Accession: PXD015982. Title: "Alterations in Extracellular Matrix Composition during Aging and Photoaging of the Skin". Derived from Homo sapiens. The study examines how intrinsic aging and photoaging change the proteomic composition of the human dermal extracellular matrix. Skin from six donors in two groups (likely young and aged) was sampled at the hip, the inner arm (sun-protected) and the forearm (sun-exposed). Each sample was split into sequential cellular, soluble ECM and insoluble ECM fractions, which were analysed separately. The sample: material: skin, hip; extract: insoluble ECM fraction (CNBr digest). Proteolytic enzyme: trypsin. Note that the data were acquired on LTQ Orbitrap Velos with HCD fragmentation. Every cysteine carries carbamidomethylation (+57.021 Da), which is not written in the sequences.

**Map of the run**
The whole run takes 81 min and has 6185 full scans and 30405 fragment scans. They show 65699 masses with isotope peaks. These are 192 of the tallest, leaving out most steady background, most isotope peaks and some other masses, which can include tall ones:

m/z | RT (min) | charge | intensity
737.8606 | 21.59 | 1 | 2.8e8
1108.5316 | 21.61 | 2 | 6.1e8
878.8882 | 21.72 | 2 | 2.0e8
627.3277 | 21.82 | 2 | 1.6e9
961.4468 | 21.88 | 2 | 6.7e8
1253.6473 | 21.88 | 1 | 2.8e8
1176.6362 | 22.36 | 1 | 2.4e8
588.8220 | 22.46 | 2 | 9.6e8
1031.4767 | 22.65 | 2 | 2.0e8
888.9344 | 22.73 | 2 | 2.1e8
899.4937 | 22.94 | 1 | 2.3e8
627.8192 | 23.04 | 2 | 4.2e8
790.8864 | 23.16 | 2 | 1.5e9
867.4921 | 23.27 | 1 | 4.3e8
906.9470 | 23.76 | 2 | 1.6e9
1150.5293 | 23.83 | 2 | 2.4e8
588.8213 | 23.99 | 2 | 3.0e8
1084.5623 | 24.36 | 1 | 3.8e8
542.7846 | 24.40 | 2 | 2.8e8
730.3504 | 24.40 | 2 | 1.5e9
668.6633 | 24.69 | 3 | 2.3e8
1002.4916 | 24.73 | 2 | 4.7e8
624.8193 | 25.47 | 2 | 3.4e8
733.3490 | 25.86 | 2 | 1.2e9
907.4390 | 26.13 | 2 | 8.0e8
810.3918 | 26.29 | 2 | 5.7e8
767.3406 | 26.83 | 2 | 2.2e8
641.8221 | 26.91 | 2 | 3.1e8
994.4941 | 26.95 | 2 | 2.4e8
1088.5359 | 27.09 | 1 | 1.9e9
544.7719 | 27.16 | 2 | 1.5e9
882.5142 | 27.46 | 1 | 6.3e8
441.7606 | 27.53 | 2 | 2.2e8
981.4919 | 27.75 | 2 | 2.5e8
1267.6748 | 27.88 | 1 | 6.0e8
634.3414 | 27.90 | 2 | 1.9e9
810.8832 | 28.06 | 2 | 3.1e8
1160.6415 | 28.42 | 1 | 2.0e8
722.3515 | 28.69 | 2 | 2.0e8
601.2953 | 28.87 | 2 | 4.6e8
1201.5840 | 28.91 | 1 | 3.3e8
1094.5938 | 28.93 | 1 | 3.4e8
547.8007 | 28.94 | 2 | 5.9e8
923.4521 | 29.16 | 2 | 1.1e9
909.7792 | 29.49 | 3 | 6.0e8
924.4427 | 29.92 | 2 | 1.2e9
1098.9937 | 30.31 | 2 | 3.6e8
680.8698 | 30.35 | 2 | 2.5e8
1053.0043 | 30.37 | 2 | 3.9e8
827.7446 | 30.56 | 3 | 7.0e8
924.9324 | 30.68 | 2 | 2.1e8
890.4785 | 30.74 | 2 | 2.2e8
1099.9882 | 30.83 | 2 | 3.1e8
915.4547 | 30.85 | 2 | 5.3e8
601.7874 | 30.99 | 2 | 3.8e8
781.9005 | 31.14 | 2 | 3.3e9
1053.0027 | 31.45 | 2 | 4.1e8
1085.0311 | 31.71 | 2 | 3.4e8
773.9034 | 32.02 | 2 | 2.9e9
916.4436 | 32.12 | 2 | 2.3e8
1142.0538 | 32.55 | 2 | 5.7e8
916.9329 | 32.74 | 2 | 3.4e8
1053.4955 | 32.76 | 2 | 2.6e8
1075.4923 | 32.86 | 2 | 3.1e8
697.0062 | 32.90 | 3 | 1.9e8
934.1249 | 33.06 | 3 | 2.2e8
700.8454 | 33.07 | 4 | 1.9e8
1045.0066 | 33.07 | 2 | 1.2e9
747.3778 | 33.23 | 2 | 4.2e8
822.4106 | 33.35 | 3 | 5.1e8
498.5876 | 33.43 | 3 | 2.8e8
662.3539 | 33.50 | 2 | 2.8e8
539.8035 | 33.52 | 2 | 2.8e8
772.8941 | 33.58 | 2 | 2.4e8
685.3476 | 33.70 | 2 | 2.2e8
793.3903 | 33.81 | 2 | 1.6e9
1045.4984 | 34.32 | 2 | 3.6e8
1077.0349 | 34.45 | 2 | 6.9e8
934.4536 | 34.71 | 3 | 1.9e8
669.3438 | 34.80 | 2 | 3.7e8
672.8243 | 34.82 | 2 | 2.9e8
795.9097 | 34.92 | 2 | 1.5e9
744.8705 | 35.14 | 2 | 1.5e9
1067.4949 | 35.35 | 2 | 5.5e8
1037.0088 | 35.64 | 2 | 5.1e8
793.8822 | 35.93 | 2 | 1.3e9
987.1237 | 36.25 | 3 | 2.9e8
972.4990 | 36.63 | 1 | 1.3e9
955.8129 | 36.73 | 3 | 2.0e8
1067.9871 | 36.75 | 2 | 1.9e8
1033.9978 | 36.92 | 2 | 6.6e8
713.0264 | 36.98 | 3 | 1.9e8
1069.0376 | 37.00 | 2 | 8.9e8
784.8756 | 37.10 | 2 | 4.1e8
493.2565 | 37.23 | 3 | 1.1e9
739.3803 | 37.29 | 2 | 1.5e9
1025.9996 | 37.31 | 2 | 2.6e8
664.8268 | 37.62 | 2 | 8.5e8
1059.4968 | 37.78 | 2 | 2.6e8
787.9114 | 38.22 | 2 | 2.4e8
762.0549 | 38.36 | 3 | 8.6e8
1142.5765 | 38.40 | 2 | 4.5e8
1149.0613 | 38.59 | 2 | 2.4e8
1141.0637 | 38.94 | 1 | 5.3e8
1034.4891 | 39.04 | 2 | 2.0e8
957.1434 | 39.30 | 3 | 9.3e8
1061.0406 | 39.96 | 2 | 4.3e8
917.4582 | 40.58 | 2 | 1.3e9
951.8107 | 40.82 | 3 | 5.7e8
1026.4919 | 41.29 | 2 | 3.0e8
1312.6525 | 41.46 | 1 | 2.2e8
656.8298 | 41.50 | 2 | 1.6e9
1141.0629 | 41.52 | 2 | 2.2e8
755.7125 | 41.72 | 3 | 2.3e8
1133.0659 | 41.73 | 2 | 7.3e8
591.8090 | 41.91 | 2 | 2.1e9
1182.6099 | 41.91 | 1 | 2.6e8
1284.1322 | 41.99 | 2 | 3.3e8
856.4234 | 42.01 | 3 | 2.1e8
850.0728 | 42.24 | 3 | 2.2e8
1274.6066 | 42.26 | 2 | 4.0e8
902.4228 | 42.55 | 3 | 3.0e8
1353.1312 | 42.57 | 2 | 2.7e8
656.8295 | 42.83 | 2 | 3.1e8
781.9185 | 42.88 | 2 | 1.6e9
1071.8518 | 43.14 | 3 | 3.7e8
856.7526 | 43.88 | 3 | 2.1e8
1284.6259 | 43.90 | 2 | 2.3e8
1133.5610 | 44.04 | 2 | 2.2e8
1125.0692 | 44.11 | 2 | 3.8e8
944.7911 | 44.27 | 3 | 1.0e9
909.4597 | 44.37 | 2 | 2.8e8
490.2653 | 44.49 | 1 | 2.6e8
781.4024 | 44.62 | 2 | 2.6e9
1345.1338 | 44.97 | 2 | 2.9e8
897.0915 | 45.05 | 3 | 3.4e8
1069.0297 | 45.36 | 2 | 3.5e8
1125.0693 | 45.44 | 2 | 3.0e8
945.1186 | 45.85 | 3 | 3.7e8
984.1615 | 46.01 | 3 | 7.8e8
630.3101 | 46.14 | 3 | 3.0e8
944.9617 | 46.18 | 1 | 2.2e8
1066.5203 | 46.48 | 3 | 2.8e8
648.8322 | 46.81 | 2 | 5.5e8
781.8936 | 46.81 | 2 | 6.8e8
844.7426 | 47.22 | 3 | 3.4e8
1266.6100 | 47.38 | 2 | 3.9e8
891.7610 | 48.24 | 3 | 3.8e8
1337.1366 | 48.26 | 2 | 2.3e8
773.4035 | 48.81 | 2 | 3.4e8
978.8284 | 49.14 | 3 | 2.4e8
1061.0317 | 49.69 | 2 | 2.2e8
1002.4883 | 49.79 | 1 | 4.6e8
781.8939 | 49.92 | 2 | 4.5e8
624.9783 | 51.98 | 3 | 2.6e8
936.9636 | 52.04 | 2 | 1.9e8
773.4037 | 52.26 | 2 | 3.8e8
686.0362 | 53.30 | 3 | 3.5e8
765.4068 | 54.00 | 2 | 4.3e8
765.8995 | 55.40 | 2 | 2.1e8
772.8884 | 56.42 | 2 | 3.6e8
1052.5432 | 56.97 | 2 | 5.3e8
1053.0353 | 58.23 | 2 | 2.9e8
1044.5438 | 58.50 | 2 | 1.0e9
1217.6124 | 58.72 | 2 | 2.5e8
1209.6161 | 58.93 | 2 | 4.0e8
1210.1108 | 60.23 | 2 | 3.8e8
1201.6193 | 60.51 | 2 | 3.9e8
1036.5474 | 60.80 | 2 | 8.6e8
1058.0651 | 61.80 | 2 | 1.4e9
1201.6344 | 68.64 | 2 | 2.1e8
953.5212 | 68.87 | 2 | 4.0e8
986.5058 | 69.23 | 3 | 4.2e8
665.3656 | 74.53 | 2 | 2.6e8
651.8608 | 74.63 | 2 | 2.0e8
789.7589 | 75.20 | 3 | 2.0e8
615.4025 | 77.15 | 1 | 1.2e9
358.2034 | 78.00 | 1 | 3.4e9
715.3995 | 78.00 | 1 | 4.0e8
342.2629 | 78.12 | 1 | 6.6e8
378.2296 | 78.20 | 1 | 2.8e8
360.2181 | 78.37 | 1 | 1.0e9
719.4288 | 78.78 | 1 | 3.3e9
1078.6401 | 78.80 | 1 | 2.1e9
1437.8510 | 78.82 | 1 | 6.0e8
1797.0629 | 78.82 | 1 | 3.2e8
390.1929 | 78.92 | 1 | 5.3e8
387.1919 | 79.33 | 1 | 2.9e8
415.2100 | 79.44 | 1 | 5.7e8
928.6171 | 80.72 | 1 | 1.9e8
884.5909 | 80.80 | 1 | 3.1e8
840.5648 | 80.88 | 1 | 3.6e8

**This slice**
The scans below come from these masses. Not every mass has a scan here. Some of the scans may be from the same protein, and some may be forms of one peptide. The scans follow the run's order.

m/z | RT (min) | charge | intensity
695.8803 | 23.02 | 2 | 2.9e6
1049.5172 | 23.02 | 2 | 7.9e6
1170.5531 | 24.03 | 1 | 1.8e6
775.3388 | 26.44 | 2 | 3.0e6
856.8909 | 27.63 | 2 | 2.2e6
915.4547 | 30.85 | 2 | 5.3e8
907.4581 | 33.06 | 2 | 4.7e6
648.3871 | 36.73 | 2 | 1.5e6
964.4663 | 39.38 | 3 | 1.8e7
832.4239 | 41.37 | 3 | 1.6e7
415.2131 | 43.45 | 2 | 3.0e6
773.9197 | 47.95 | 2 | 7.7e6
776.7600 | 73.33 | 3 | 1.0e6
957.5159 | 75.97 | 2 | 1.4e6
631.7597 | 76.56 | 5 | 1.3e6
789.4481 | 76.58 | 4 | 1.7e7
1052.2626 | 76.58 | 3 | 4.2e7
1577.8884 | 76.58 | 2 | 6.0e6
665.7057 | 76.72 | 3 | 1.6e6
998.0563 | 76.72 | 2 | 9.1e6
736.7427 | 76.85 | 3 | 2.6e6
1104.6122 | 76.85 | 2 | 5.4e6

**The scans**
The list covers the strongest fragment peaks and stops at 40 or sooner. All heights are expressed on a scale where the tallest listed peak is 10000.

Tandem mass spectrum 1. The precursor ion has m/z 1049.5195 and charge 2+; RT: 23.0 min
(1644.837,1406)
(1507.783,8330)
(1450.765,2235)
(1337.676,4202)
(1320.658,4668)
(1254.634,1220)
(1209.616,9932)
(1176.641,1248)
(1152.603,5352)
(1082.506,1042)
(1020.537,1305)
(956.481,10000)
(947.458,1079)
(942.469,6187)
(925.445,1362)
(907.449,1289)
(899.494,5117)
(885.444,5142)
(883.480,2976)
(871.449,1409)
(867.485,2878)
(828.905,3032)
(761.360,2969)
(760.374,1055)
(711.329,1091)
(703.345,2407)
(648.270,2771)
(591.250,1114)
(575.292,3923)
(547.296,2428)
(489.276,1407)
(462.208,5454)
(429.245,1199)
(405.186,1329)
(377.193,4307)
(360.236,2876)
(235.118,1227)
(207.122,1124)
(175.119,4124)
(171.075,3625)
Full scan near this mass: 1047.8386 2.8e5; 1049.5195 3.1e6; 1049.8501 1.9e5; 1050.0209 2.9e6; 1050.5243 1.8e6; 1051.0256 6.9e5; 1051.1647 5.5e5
Marked peaks:
y19²⁺ 956.48
y12 1209.62
y15 1507.78
y9 942.47
internal-P[Oxidation]GPHG 462.21
y11 1152.60
y8 885.44
y13-NH3 1320.66
y13 1337.68
y1 175.12
internal-P[Oxidation]GPHGI 575.29
internal-P[Oxidation]G 171.08
b8 761.36
y3 360.24
b7 648.27
b15-H2O²⁺ 703.35
y14 1450.77
y17²⁺ 871.45
y4 489.28
y16 1644.84
y9-NH3 925.45
internal-P[Oxidation]GPH 405.19
internal-PH 235.12
internal-PH-CO 207.12
b6 591.25
Likeliest peptide: GEP[Oxidation]GPHGIQGPIGPP[Oxidation]GEEGKR
Reliability: 70%

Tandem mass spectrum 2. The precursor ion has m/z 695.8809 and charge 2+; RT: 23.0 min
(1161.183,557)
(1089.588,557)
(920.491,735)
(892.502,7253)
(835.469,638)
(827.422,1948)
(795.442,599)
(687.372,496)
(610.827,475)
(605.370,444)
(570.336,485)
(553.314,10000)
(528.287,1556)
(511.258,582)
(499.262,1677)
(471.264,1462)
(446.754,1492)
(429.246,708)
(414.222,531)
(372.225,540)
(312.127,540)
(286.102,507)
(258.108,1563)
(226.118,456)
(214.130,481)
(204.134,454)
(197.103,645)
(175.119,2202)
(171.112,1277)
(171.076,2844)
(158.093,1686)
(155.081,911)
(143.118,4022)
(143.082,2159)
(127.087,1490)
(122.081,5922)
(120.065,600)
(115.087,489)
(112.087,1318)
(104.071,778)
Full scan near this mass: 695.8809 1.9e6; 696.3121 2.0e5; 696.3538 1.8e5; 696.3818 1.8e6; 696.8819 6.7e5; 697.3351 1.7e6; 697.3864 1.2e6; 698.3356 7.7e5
Marked peaks:
y12²⁺ 553.31
y10 892.50
a2 143.12
y1 175.12
y1-NH3 158.09
b5 499.26
y6 528.29
y10²⁺ 446.75
internal-PG-CO 127.09
y5 471.26
imm(R-NH3) 112.09
b2 171.11
internal-PG 155.08
b10 920.49
y9 795.44
y6-NH3 511.26
parent-NH3²⁺ 687.37
internal-GR 214.13
y13²⁺ 610.83
internal-GPA 226.12
Likeliest peptide: GIDGRPGPIGPAGAR
Reliability: 99%

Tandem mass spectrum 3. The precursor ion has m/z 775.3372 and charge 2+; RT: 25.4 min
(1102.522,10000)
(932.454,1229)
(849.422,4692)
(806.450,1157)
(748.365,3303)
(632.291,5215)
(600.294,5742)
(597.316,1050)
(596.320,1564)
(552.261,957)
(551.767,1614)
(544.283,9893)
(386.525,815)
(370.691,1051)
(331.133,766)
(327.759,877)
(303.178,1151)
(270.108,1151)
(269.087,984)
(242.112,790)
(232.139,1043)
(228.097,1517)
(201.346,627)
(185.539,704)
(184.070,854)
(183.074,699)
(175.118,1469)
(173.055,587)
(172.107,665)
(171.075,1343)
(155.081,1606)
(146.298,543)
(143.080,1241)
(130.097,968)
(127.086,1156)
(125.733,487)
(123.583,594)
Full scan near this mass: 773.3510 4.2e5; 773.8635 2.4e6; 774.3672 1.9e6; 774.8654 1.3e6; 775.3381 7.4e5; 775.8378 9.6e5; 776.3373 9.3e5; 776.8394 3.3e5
Marked peaks:
y12-CH4SO 1102.52
y6 544.28
y13-CH4SO²⁺ 600.29
y13²⁺ 632.29
y9 849.42
y8 748.37
internal-GP 155.08
y1 175.12
internal-P[Oxidation]G 171.08
internal-AA 143.08
y10-CH4SO 932.45
internal-GP-CO 127.09
y3 303.18
y2 232.14
b4-H2O 269.09
internal-P[Oxidation]GA 242.11
b2 173.06
Likeliest peptide: GDGGPP[Oxidation]GM[Oxidation]TGFP[Oxidation]GAAGR
Reliability: 50%
Close rivals: GDGGP[Oxidation]P[Oxidation]GMTGFP[Oxidation]GAAGR (20%)

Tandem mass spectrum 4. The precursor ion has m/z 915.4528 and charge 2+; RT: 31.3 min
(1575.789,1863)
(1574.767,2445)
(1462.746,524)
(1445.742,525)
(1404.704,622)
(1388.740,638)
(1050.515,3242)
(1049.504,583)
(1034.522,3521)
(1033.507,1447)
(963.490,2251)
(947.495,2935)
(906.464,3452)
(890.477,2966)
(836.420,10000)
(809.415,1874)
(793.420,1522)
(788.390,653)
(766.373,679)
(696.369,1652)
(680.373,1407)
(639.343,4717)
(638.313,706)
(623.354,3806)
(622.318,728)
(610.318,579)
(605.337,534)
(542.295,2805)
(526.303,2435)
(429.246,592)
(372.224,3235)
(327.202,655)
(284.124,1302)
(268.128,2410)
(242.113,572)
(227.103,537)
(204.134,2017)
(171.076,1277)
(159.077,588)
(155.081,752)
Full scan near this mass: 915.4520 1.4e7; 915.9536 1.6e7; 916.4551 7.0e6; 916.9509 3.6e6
Marked peaks:
y19²⁺ 836.42
y7 639.34
y10 906.46
y12 1050.52
y4 372.22
y6 542.30
y18 1574.77
internal-GPP[Oxidation] 268.13
y11 963.49
y2 204.13
y9 809.42
y18+i 1575.79
y8 696.37
y12-NH3 1033.51
internal-P[Oxidation]G 171.08
internal-GP 155.08
y7-NH3 622.32
y16 1404.70
y5 429.25
b2 159.08
internal-GPS 242.11
Likeliest peptide: TGPP[Oxidation]GPSGISGPP[Oxidation]GPP[Oxidation]GPAGK
Reliability: 30%
Close rivals: TGP[Oxidation]P[Oxidation]GPSGISGPP[Oxidation]GPPGPAGK (10%); TGPP[Oxidation]GP[Oxidation]SGISGPP[Oxidation]GPPGPAGK (10%); TGP[Oxidation]P[Oxidation]GPSGISGPPGPP[Oxidation]GPAGK (5%)

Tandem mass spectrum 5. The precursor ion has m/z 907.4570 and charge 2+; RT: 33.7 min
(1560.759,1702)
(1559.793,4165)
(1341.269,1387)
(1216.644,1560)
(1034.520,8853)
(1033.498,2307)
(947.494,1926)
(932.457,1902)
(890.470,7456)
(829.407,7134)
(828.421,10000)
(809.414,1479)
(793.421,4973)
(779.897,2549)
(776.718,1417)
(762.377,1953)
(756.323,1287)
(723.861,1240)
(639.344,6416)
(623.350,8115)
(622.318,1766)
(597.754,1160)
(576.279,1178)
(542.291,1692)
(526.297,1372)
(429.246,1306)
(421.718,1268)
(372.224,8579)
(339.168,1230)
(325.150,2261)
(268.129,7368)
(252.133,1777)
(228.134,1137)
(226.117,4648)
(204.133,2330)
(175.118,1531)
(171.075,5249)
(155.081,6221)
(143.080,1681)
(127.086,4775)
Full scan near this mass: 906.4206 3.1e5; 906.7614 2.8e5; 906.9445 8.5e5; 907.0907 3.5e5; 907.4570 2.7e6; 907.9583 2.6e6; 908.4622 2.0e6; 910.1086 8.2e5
Marked peaks:
y19²⁺ 828.42
y12 1034.52
y4 372.22
y10 890.47
internal-GPP[Oxidation] 268.13
y7 639.34
internal-GP 155.08
internal-P[Oxidation]G 171.08
y9 793.42
internal-GP-CO 127.09
internal-GPA 226.12
y18²⁺ 779.90
y2 204.13
internal-GPP[Oxidation]G 325.15
b9-H2O 762.38
y11 947.49
internal-GPP 252.13
y7-NH3 622.32
y6 542.29
internal-P[Oxidation]G-CO 143.08
y5 429.25
internal-SGPP 339.17
a3 228.13
Likeliest peptide: TGPP[Oxidation]GPSGISGPPGPP[Oxidation]GPAGK
Reliability: 35%
Close rivals: TGPP[Oxidation]GPSGISGPP[Oxidation]GPPGPAGK (30%)

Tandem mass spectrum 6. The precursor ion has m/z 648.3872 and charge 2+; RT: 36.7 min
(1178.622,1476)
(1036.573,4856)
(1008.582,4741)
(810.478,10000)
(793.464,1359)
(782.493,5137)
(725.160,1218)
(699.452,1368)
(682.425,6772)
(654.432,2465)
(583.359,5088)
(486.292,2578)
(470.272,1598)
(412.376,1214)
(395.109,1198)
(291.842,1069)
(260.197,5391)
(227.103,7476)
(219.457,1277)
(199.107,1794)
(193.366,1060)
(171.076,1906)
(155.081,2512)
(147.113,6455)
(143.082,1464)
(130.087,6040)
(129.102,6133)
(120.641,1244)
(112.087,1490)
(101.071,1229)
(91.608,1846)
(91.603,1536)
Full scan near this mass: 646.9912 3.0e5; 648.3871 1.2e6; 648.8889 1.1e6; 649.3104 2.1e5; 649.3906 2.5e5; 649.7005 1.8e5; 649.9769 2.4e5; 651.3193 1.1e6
Marked peaks:
b7 810.48
internal-PE 227.10
b6 682.43
y1 147.11
y1-H2O 129.10
y1-NH3 130.09
y2 260.20
a7 782.49
b5 583.36
b9 1036.57
a9 1008.58
y4 486.29
a6 654.43
internal-PE-CO 199.11
b4 470.27
imm(R-NH3) 112.09
imm(Q) 101.07
Likeliest peptide: RAELIVQPELK
Reliability: 99%

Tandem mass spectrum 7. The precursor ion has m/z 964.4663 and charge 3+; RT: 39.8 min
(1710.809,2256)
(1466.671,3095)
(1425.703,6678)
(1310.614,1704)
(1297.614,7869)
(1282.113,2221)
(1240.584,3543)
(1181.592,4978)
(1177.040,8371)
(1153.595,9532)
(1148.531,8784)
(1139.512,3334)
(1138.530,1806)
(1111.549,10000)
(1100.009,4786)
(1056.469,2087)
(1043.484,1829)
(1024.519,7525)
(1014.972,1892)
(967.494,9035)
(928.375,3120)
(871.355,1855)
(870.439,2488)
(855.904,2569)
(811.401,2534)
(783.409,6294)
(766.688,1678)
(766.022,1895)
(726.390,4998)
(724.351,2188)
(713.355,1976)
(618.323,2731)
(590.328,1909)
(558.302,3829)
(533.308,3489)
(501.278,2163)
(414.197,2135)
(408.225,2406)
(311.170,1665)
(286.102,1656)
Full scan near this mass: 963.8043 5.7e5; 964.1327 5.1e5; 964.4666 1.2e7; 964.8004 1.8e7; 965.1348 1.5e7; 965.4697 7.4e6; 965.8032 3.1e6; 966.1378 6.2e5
Marked peaks: -
Likeliest peptide: not identified

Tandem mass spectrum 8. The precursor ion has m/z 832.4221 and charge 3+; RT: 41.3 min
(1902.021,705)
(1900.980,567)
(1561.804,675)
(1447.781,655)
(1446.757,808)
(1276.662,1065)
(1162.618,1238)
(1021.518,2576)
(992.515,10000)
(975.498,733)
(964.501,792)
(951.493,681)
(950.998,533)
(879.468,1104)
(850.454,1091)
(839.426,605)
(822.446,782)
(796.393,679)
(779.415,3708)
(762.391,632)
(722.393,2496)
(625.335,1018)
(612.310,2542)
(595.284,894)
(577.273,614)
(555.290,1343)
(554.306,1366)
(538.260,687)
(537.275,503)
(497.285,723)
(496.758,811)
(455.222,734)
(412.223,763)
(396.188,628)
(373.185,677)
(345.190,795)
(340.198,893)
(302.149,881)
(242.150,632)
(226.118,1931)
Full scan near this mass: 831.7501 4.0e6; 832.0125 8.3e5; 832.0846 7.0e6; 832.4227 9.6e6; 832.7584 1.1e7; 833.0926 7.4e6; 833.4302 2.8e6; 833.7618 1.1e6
Marked peaks:
y20²⁺ 992.52
b8 779.42
y6 612.31
b7 722.39
y5 555.29
y11 1162.62
b13 1276.66
y6-NH3 595.28
b10 975.50
y5-NH3 538.26
b8-NH3 762.39
y5-H2O 537.28
Likeliest peptide: KGRP[Oxidation]GPP[Oxidation]GVPGM[Oxidation]PGPIGWPGPEGPR
Reliability: 15%
Close rivals: KGRP[Oxidation]GP[Oxidation]PGVPGMP[Oxidation]GPIGWPGPEGPR (10%); KGRP[Oxidation]GP[Oxidation]PGVP[Oxidation]GMPGPIGWPGPEGPR (10%)

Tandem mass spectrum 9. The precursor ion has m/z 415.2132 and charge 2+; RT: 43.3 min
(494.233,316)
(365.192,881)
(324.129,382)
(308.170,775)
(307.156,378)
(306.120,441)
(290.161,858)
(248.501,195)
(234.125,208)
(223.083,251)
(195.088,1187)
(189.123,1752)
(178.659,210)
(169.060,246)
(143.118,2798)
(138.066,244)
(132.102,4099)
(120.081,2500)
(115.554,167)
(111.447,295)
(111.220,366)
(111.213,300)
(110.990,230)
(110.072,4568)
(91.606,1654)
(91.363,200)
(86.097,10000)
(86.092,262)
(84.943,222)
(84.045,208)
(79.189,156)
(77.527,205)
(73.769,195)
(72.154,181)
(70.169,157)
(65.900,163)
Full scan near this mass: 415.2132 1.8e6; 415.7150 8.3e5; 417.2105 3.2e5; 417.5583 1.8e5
Marked peaks:
imm(L/I) 86.10
imm(H) 110.07
y1 132.10
a2 143.12
imm(F) 120.08
y2 189.12
internal-HG 195.09
b4 365.19
b3-H2O 290.16
b3 308.17
internal-HGE-H2O 306.12
internal-HGE 324.13
b5 494.23
imm(E-H2O) 84.05
Likeliest peptide: GLHGEFGL
Reliability: 99%

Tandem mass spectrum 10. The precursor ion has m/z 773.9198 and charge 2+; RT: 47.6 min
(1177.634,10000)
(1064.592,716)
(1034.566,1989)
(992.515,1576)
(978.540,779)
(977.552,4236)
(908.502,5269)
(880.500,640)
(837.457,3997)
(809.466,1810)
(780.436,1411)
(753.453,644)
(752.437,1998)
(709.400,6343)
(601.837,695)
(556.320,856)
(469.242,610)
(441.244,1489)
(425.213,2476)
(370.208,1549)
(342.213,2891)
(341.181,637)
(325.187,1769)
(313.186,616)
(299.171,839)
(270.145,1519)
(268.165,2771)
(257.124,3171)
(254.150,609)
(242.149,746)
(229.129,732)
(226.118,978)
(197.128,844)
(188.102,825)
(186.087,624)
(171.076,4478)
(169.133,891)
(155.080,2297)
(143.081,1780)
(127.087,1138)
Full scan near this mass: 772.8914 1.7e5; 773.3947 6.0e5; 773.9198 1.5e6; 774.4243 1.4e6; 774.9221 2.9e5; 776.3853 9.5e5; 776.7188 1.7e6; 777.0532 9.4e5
Marked peaks:
y13 1177.63
y7 709.40
y10 908.50
internal-P[Oxidation]G 171.08
y9 837.46
b4 257.12
a5 342.21
internal-PGL 268.17
y4-NH3 425.21
internal-PG 155.08
internal-AA 143.08
b13 992.52
b5 370.21
internal-P[Oxidation]GV 270.15
y8 780.44
internal-PG-CO 127.09
internal-GAP 226.12
internal-VAGA 299.17
internal-AGL 242.15
a4 229.13
y12 1064.59
internal-GLP[Oxidation]G 341.18
internal-AAGL 313.19
internal-P[Oxidation]GVAGA 469.24
Likeliest peptide: GAAGLP[Oxidation]GVAGAPGLP[Oxidation]GPR
Reliability: 35%

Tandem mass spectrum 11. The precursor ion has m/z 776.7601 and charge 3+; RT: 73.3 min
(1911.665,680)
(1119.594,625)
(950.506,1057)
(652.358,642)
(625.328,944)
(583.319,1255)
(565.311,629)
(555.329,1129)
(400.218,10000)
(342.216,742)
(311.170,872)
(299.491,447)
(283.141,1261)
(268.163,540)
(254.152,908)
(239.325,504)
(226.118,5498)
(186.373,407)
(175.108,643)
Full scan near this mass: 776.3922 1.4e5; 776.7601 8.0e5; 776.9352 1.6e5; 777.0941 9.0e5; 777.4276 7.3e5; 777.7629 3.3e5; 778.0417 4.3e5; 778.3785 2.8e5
Marked peaks:
y5 400.22
internal-PQ 226.12
internal-QPG 283.14
b8 583.32
a8 555.33
b13 950.51
y7 625.33
internal-GVP 254.15
internal-GGVP 311.17
y2 175.11
b8-H2O 565.31
Likeliest peptide: AGAGLGGVPGVGGLGVSAGAVVPQPGAGV
Reliability: 60%

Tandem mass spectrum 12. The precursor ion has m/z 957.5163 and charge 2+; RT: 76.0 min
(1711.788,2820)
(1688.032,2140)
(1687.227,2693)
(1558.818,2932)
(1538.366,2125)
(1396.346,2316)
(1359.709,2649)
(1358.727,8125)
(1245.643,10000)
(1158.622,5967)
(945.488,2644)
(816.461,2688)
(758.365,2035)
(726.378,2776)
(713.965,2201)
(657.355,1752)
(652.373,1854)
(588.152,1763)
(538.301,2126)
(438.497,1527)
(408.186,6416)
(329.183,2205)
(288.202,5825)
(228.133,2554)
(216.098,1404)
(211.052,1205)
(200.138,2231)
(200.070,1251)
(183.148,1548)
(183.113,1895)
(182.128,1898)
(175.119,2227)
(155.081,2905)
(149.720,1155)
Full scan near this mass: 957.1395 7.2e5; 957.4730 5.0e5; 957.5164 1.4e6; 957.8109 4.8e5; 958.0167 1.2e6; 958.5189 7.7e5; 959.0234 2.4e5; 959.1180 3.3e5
Marked peaks:
y11 1245.64
y12 1358.73
y10 1158.62
y2 288.20
y14 1558.82
y7 816.46
y12+i 1359.71
y8 945.49
b2 228.13
a2 200.14
y1 175.12
internal-QSL 329.18
b5-H2O 538.30
b6-NH3 652.37
internal-QS 216.10
Likeliest peptide: QVQSLISNVESQLAEIR
Reliability: 99%

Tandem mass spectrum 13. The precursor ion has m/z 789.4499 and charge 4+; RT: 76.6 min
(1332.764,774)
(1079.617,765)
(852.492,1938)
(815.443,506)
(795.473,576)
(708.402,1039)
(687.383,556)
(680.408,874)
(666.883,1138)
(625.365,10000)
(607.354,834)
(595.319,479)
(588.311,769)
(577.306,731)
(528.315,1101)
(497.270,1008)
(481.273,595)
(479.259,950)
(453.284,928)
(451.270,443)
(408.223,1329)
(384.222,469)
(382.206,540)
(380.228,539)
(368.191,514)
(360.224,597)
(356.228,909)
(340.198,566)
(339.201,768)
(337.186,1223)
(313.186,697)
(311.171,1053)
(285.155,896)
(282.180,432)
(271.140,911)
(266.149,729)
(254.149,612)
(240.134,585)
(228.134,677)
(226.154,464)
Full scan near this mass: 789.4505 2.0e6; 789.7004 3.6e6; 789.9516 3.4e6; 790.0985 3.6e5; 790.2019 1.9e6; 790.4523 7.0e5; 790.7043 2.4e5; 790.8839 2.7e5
Marked peaks:
y7 625.37
y10 852.49
internal-PPAAA 408.22
internal-PPAA 337.19
y16²⁺ 666.88
y6 528.32
internal-GVPG 311.17
internal-PPAAAA 479.26
b3 271.14
internal-GLGG 285.16
y16 1332.76
b6 588.31
y13 1079.62
internal-PPA 266.15
y7²⁺ 313.19
internal-VGA 228.13
internal-GVP 254.15
y4 360.22
internal-PGVGGL 481.27
internal-PAA 240.13
y9 795.47
b7 687.38
internal-PAAAA 382.21
internal-PGVGG 368.19
b9 815.44
Likeliest peptide: AAQFGLVGAAGLGGLGVGGLGVPGVGGLGGIPPAAAAK
Reliability: 90%

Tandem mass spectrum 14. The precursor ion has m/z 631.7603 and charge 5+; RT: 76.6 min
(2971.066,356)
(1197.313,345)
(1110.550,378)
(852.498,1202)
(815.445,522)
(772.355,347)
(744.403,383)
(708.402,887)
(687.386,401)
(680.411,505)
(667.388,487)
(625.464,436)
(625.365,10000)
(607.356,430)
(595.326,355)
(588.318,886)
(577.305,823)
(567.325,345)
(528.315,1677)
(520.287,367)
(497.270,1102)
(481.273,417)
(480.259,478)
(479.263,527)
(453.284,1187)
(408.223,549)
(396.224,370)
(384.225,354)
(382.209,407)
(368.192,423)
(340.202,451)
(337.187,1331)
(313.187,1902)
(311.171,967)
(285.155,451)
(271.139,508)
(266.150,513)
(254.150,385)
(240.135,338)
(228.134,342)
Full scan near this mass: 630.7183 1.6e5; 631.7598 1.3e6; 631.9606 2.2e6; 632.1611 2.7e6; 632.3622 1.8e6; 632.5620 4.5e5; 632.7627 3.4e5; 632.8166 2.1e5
The same neutral mass as scan 13, in a different charge state and at about the same time. Recurring here: that scan's b3, b6, b7, b9, y6, y7, y7²⁺ and y10.
Marked peaks:
y7 625.37
y7²⁺ 313.19
y6 528.32
internal-PPAA 337.19
y10 852.50
internal-GVPG 311.17
b6 588.32
internal-PPAAA 408.22
internal-PPAAAA 479.26
b9 815.45
internal-PPA 266.15
b3 271.14
internal-GLGG 285.16
internal-PGVGG 368.19
internal-PGVGGL 481.27
internal-PAAAA 382.21
b7 687.39
internal-GVP 254.15
b8 744.40
internal-VGA 228.13
internal-PAA 240.14
Likeliest peptide: AAQFGLVGAAGLGGLGVGGLGVPGVGGLGGIPPAAAAK
Reliability: 60%

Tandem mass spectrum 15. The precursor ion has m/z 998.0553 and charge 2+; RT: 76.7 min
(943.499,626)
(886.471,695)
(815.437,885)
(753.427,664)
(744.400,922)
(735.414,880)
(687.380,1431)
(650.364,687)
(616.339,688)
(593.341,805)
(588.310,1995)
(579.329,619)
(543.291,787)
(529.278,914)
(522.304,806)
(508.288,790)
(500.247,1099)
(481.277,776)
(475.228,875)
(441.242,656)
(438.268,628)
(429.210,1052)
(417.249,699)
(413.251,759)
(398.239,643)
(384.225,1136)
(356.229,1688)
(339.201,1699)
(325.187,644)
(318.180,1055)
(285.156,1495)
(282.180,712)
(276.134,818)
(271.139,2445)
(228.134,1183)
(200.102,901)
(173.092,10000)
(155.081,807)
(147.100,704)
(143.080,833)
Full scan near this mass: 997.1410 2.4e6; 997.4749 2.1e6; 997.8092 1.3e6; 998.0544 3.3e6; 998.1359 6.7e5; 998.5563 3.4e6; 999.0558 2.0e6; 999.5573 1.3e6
Compared with scan 13, the neutral mass is about 1159.67 Da lighter. Recurring here: that scan's b3, b6, b7 and b9. Moved by the same mass: that scan's y16 to 173.09 (y2 here).
Marked peaks:
y2 173.09
b3 271.14
b6 588.31
internal-GLGG 285.16
b7 687.38
internal-VGA 228.13
internal-FGL 318.18
b8 744.40
internal-AQ 200.10
b9 815.44
b5 475.23
b2 143.08
internal-QF 276.13
y2-H2O 155.08
internal-FGLV 417.25
b10 886.47
b11 943.50
Likeliest peptide: AAQFGLVGAAGLGGLGVGGLGVPG
Reliability: 90%

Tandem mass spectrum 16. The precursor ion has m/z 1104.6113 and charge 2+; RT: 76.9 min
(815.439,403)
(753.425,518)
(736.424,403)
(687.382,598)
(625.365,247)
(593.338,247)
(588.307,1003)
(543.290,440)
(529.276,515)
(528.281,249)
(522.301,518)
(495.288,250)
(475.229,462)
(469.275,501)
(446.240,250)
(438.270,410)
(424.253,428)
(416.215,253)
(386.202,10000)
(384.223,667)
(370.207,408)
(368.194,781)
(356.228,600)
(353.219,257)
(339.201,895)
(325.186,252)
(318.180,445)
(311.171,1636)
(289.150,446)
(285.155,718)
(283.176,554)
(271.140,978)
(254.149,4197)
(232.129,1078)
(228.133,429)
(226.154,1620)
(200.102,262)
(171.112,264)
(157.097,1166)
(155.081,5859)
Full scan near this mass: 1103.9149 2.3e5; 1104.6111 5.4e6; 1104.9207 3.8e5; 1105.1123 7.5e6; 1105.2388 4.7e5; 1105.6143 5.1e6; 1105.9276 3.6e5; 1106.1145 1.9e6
Compared with scan 15, this peptide measures about 213.11 Da heavier. Shared peaks include that scan's b3, b5, b6, b7 and b9. Shifted by that mass: that scan's y2 to 386.20 (y5 here).
Marked peaks:
y5 386.20
internal-GVP 254.15
internal-GVPG 311.17
y3 232.13
b6 588.31
b3 271.14
internal-GLGG 285.16
b7 687.38
b5 475.23
y4 289.15
internal-FGL 318.18
internal-VGA 228.13
b9 815.44
internal-GAA 200.10
internal-VPGV 353.22
internal-QFGL 446.24
Likeliest peptide: AAQFGLVGAAGLGGLGVGGLGVPGVGG
Reliability: 90%

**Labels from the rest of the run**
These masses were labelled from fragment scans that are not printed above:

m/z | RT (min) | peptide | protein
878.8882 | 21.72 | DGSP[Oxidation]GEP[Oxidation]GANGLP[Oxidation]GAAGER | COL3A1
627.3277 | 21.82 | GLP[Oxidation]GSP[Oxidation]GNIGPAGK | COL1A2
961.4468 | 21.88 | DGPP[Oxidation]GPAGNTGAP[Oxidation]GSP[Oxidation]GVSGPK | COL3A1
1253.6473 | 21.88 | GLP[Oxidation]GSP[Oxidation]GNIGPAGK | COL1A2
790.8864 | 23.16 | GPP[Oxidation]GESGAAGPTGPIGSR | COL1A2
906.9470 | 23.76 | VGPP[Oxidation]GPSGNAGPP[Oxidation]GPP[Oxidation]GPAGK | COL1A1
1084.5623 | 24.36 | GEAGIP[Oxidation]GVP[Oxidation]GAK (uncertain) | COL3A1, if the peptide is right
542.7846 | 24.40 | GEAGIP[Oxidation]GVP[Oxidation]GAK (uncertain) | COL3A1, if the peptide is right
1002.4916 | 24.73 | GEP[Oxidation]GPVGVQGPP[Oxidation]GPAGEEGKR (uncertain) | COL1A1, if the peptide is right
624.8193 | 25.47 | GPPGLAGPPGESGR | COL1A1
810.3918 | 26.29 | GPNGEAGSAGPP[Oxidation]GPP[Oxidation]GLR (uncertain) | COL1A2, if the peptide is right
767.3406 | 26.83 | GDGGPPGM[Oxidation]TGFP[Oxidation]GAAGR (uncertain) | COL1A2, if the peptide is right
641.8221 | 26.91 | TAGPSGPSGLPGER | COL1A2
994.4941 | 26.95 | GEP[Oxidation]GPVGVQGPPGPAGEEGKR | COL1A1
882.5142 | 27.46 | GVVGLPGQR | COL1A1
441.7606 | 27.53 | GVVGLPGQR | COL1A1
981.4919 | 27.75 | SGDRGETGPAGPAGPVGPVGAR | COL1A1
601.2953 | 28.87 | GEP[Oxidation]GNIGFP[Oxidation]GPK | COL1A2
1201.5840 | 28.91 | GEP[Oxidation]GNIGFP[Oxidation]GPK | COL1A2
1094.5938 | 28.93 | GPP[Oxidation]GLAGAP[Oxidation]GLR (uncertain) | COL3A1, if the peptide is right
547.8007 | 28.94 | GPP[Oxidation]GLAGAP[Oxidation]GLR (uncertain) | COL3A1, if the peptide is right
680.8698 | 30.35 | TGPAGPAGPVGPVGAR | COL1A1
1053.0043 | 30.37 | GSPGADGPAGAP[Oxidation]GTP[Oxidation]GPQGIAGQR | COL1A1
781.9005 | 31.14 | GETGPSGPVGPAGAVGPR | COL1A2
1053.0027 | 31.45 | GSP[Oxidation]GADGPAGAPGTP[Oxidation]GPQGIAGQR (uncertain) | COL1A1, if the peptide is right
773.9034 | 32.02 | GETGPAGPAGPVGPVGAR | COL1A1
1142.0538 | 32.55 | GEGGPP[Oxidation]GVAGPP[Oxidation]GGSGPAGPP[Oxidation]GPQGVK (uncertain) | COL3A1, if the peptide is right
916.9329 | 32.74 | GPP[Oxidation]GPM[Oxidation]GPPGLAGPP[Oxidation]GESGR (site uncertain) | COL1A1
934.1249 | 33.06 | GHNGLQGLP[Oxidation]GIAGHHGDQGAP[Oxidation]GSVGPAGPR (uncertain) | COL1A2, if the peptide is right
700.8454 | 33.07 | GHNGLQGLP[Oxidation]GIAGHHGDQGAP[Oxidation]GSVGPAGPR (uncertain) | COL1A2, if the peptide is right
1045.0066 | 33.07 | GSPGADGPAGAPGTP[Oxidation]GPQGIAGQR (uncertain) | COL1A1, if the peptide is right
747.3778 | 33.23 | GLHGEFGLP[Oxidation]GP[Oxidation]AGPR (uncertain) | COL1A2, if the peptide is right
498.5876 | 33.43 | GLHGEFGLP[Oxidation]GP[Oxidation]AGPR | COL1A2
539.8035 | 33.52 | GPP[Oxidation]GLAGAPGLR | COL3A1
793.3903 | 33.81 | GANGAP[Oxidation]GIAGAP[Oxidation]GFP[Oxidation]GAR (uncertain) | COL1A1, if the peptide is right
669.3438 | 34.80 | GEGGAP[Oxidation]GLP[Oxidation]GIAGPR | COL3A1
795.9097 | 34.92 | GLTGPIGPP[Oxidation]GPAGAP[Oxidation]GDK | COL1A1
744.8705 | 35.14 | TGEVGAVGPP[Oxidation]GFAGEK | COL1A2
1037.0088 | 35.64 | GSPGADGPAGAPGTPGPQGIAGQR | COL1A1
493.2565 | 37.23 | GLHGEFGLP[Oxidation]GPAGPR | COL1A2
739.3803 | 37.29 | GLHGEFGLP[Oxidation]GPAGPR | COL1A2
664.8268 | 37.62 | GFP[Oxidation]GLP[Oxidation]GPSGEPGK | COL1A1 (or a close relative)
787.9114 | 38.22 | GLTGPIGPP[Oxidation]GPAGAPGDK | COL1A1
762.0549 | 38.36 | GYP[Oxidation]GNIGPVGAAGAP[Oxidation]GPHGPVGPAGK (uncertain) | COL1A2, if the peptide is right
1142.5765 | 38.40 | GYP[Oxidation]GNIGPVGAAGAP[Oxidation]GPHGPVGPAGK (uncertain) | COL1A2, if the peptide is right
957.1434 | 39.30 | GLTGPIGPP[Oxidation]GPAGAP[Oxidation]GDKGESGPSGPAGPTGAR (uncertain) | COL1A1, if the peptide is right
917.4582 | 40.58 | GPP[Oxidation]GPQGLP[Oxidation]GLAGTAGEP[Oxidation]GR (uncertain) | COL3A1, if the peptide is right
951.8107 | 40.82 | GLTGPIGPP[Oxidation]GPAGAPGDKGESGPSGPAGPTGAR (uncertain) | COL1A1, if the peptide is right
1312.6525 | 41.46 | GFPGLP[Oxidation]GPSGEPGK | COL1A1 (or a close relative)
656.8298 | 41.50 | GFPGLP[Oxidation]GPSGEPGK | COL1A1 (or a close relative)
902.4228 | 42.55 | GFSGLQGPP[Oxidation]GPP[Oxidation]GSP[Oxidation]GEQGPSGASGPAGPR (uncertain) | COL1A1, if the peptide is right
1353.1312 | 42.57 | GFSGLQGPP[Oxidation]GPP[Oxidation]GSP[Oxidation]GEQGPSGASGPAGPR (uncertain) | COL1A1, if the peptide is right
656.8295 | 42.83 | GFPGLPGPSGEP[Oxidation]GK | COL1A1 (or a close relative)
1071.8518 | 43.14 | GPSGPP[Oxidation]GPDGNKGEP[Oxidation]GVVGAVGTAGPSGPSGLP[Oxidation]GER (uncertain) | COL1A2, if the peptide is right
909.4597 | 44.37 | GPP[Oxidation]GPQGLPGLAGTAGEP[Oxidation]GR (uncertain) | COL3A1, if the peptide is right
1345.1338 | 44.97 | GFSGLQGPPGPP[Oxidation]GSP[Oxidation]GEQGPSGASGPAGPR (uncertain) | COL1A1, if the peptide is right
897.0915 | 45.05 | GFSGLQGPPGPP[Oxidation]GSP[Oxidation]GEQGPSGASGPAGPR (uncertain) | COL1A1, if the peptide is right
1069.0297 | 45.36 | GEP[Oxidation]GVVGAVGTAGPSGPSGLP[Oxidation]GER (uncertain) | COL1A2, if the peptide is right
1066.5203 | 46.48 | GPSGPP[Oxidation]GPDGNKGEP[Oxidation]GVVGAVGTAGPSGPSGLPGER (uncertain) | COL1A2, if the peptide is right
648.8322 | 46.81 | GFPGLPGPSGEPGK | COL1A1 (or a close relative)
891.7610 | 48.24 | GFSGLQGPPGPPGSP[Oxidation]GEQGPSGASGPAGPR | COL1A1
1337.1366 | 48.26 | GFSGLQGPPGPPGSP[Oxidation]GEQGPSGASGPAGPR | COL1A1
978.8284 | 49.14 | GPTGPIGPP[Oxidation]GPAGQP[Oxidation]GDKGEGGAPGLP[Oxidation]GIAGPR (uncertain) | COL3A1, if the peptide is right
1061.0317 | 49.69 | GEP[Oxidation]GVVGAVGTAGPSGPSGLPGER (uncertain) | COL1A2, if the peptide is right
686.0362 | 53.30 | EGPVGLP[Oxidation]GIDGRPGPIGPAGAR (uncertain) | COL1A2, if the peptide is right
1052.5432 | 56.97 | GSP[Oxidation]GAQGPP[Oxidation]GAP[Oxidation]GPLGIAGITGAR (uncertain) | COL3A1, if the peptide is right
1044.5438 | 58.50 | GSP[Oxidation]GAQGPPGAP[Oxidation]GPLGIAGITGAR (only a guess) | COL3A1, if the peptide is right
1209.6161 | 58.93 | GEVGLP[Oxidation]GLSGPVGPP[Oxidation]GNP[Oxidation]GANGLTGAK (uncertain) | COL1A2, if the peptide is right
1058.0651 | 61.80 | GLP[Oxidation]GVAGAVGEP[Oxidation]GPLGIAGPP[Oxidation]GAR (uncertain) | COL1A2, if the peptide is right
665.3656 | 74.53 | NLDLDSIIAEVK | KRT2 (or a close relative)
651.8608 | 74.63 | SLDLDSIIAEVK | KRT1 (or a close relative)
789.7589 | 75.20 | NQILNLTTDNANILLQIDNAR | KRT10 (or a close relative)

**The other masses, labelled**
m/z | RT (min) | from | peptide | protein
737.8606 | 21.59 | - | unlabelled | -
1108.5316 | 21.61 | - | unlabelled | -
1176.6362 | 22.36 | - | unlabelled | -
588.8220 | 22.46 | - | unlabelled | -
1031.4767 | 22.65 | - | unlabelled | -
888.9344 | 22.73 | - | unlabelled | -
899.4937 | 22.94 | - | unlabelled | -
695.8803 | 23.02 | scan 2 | GIDGRPGPIGPAGAR | COL1A2
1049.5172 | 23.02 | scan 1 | GEP[Oxidation]GPHGIQGPIGPP[Oxidation]GEEGKR (uncertain) | COL5A2, if the peptide is right
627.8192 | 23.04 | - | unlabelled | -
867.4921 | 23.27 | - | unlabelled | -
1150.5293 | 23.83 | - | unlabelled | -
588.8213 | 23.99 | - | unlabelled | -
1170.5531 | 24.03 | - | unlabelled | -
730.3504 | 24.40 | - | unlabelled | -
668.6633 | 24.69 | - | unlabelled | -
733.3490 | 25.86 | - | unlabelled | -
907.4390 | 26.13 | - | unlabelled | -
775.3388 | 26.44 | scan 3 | GDGGPP[Oxidation]GM[Oxidation]TGFP[Oxidation]GAAGR (uncertain) | COL1A2, if the peptide is right
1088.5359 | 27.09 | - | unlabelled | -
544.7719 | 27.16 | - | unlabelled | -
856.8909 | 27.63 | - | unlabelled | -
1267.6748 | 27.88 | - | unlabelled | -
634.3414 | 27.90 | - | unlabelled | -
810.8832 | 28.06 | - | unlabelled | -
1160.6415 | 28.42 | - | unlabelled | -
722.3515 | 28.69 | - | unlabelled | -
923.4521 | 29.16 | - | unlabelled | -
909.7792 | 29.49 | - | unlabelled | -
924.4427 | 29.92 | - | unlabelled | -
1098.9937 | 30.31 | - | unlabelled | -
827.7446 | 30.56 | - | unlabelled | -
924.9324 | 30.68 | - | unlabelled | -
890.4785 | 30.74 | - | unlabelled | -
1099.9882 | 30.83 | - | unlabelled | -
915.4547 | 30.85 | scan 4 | TGPP[Oxidation]GPSGISGPP[Oxidation]GPP[Oxidation]GPAGK (only a guess) | COL1A2, if the peptide is right
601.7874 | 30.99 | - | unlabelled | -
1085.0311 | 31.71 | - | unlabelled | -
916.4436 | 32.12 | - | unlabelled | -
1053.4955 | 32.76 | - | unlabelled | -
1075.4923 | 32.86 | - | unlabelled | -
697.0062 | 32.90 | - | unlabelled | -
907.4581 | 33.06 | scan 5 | TGPP[Oxidation]GPSGISGPPGPP[Oxidation]GPAGK (only a guess) | COL1A2, if the peptide is right
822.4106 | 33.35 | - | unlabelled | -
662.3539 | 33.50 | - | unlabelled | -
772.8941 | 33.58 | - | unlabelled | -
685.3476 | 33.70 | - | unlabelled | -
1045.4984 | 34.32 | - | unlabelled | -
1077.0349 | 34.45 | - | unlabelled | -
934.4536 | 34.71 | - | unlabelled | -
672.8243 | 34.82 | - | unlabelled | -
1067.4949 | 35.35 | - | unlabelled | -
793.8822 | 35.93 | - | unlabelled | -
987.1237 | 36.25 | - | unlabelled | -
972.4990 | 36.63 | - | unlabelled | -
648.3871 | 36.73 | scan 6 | RAELIVQPELK | DSP
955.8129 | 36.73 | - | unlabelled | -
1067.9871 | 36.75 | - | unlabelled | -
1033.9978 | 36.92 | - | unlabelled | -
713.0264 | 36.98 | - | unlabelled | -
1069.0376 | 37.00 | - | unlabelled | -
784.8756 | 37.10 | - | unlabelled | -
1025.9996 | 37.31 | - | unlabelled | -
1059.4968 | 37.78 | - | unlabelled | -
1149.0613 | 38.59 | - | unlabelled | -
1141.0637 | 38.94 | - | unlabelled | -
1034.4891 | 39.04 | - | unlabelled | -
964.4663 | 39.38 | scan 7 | unlabelled | -
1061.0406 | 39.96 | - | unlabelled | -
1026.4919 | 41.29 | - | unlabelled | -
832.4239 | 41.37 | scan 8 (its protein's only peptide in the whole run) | KGRP[Oxidation]GPP[Oxidation]GVPGM[Oxidation]PGPIGWPGPEGPR (only a guess) | COLQ, if the peptide is right (rests on one peptide)
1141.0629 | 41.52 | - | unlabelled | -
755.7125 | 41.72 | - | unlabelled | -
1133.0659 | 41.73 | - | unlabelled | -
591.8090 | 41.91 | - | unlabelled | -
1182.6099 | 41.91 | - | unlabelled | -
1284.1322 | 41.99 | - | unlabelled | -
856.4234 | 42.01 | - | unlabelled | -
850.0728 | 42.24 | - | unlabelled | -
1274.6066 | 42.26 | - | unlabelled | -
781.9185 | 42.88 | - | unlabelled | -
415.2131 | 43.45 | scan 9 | GLHGEFGL | COL1A2
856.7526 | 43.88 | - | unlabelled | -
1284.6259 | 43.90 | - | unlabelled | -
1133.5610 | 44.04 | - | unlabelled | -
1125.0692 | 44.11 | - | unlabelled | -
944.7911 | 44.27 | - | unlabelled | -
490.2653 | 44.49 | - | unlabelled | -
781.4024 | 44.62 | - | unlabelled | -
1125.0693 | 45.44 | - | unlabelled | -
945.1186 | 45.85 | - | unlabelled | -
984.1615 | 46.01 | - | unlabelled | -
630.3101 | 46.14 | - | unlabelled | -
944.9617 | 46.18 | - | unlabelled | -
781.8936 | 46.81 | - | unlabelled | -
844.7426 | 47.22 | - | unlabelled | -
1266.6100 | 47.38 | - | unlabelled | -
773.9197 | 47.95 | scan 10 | GAAGLP[Oxidation]GVAGAPGLP[Oxidation]GPR (only a guess) | COL1A2, if the peptide is right
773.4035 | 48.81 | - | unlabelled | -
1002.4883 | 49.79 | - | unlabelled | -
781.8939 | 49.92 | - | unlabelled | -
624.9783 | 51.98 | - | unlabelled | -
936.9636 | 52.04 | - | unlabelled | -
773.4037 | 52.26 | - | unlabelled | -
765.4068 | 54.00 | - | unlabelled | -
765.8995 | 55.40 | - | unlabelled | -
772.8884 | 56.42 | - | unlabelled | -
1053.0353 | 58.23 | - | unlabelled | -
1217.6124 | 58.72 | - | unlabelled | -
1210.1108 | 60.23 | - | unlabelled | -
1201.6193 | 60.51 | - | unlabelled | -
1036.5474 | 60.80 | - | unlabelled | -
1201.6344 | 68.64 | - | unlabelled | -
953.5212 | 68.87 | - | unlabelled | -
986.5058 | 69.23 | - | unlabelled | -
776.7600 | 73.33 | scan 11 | AGAGLGGVPGVGGLGVSAGAVVPQPGAGV (uncertain) | ELN, if the peptide is right
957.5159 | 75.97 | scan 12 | QVQSLISNVESQLAEIR | -
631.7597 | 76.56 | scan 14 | AAQFGLVGAAGLGGLGVGGLGVPGVGGLGGIPPAAAAK (uncertain) | ELN, if the peptide is right
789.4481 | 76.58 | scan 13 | AAQFGLVGAAGLGGLGVGGLGVPGVGGLGGIPPAAAAK | ELN
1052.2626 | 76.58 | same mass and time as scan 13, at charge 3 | AAQFGLVGAAGLGGLGVGGLGVPGVGGLGGIPPAAAAK | ELN
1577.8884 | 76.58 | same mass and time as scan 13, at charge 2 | AAQFGLVGAAGLGGLGVGGLGVPGVGGLGGIPPAAAAK | ELN
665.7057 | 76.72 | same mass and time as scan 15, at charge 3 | AAQFGLVGAAGLGGLGVGGLGVPG | ELN
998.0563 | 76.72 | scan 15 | AAQFGLVGAAGLGGLGVGGLGVPG | ELN
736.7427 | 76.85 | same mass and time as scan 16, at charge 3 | AAQFGLVGAAGLGGLGVGGLGVPGVGG | ELN
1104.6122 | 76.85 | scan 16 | AAQFGLVGAAGLGGLGVGGLGVPGVGG | ELN
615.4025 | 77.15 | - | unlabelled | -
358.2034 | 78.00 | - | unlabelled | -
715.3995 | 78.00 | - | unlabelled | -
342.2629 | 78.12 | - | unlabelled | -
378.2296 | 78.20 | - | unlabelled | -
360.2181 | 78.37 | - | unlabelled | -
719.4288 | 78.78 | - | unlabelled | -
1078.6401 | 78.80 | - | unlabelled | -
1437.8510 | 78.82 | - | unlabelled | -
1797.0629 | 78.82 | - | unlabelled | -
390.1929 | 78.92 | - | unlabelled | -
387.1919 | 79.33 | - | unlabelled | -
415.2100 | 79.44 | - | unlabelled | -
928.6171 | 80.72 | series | likely a PEG-type polymer or detergent, in a series 44.026 Da apart in neutral mass | -
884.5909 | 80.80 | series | likely a PEG-type polymer or detergent, in a series 44.026 Da apart in neutral mass | -
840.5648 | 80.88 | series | likely a PEG-type polymer or detergent, in a series 44.026 Da apart in neutral mass | -

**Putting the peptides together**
- Scans 2 and 9: 2 peptides of Collagen alpha-2(I) chain (COL1A2, P08123). These scans cover residues 472-486 and 574-581 of its 1366 residues. Scans 3, 4, 5 and 10 may belong here too.
- Scans 13, 15 and 16: 3 peptides of Elastin (ELN, P15502). These scans cover residues 698-735 of its 786 residues. Scans 11 and 14 may belong here too.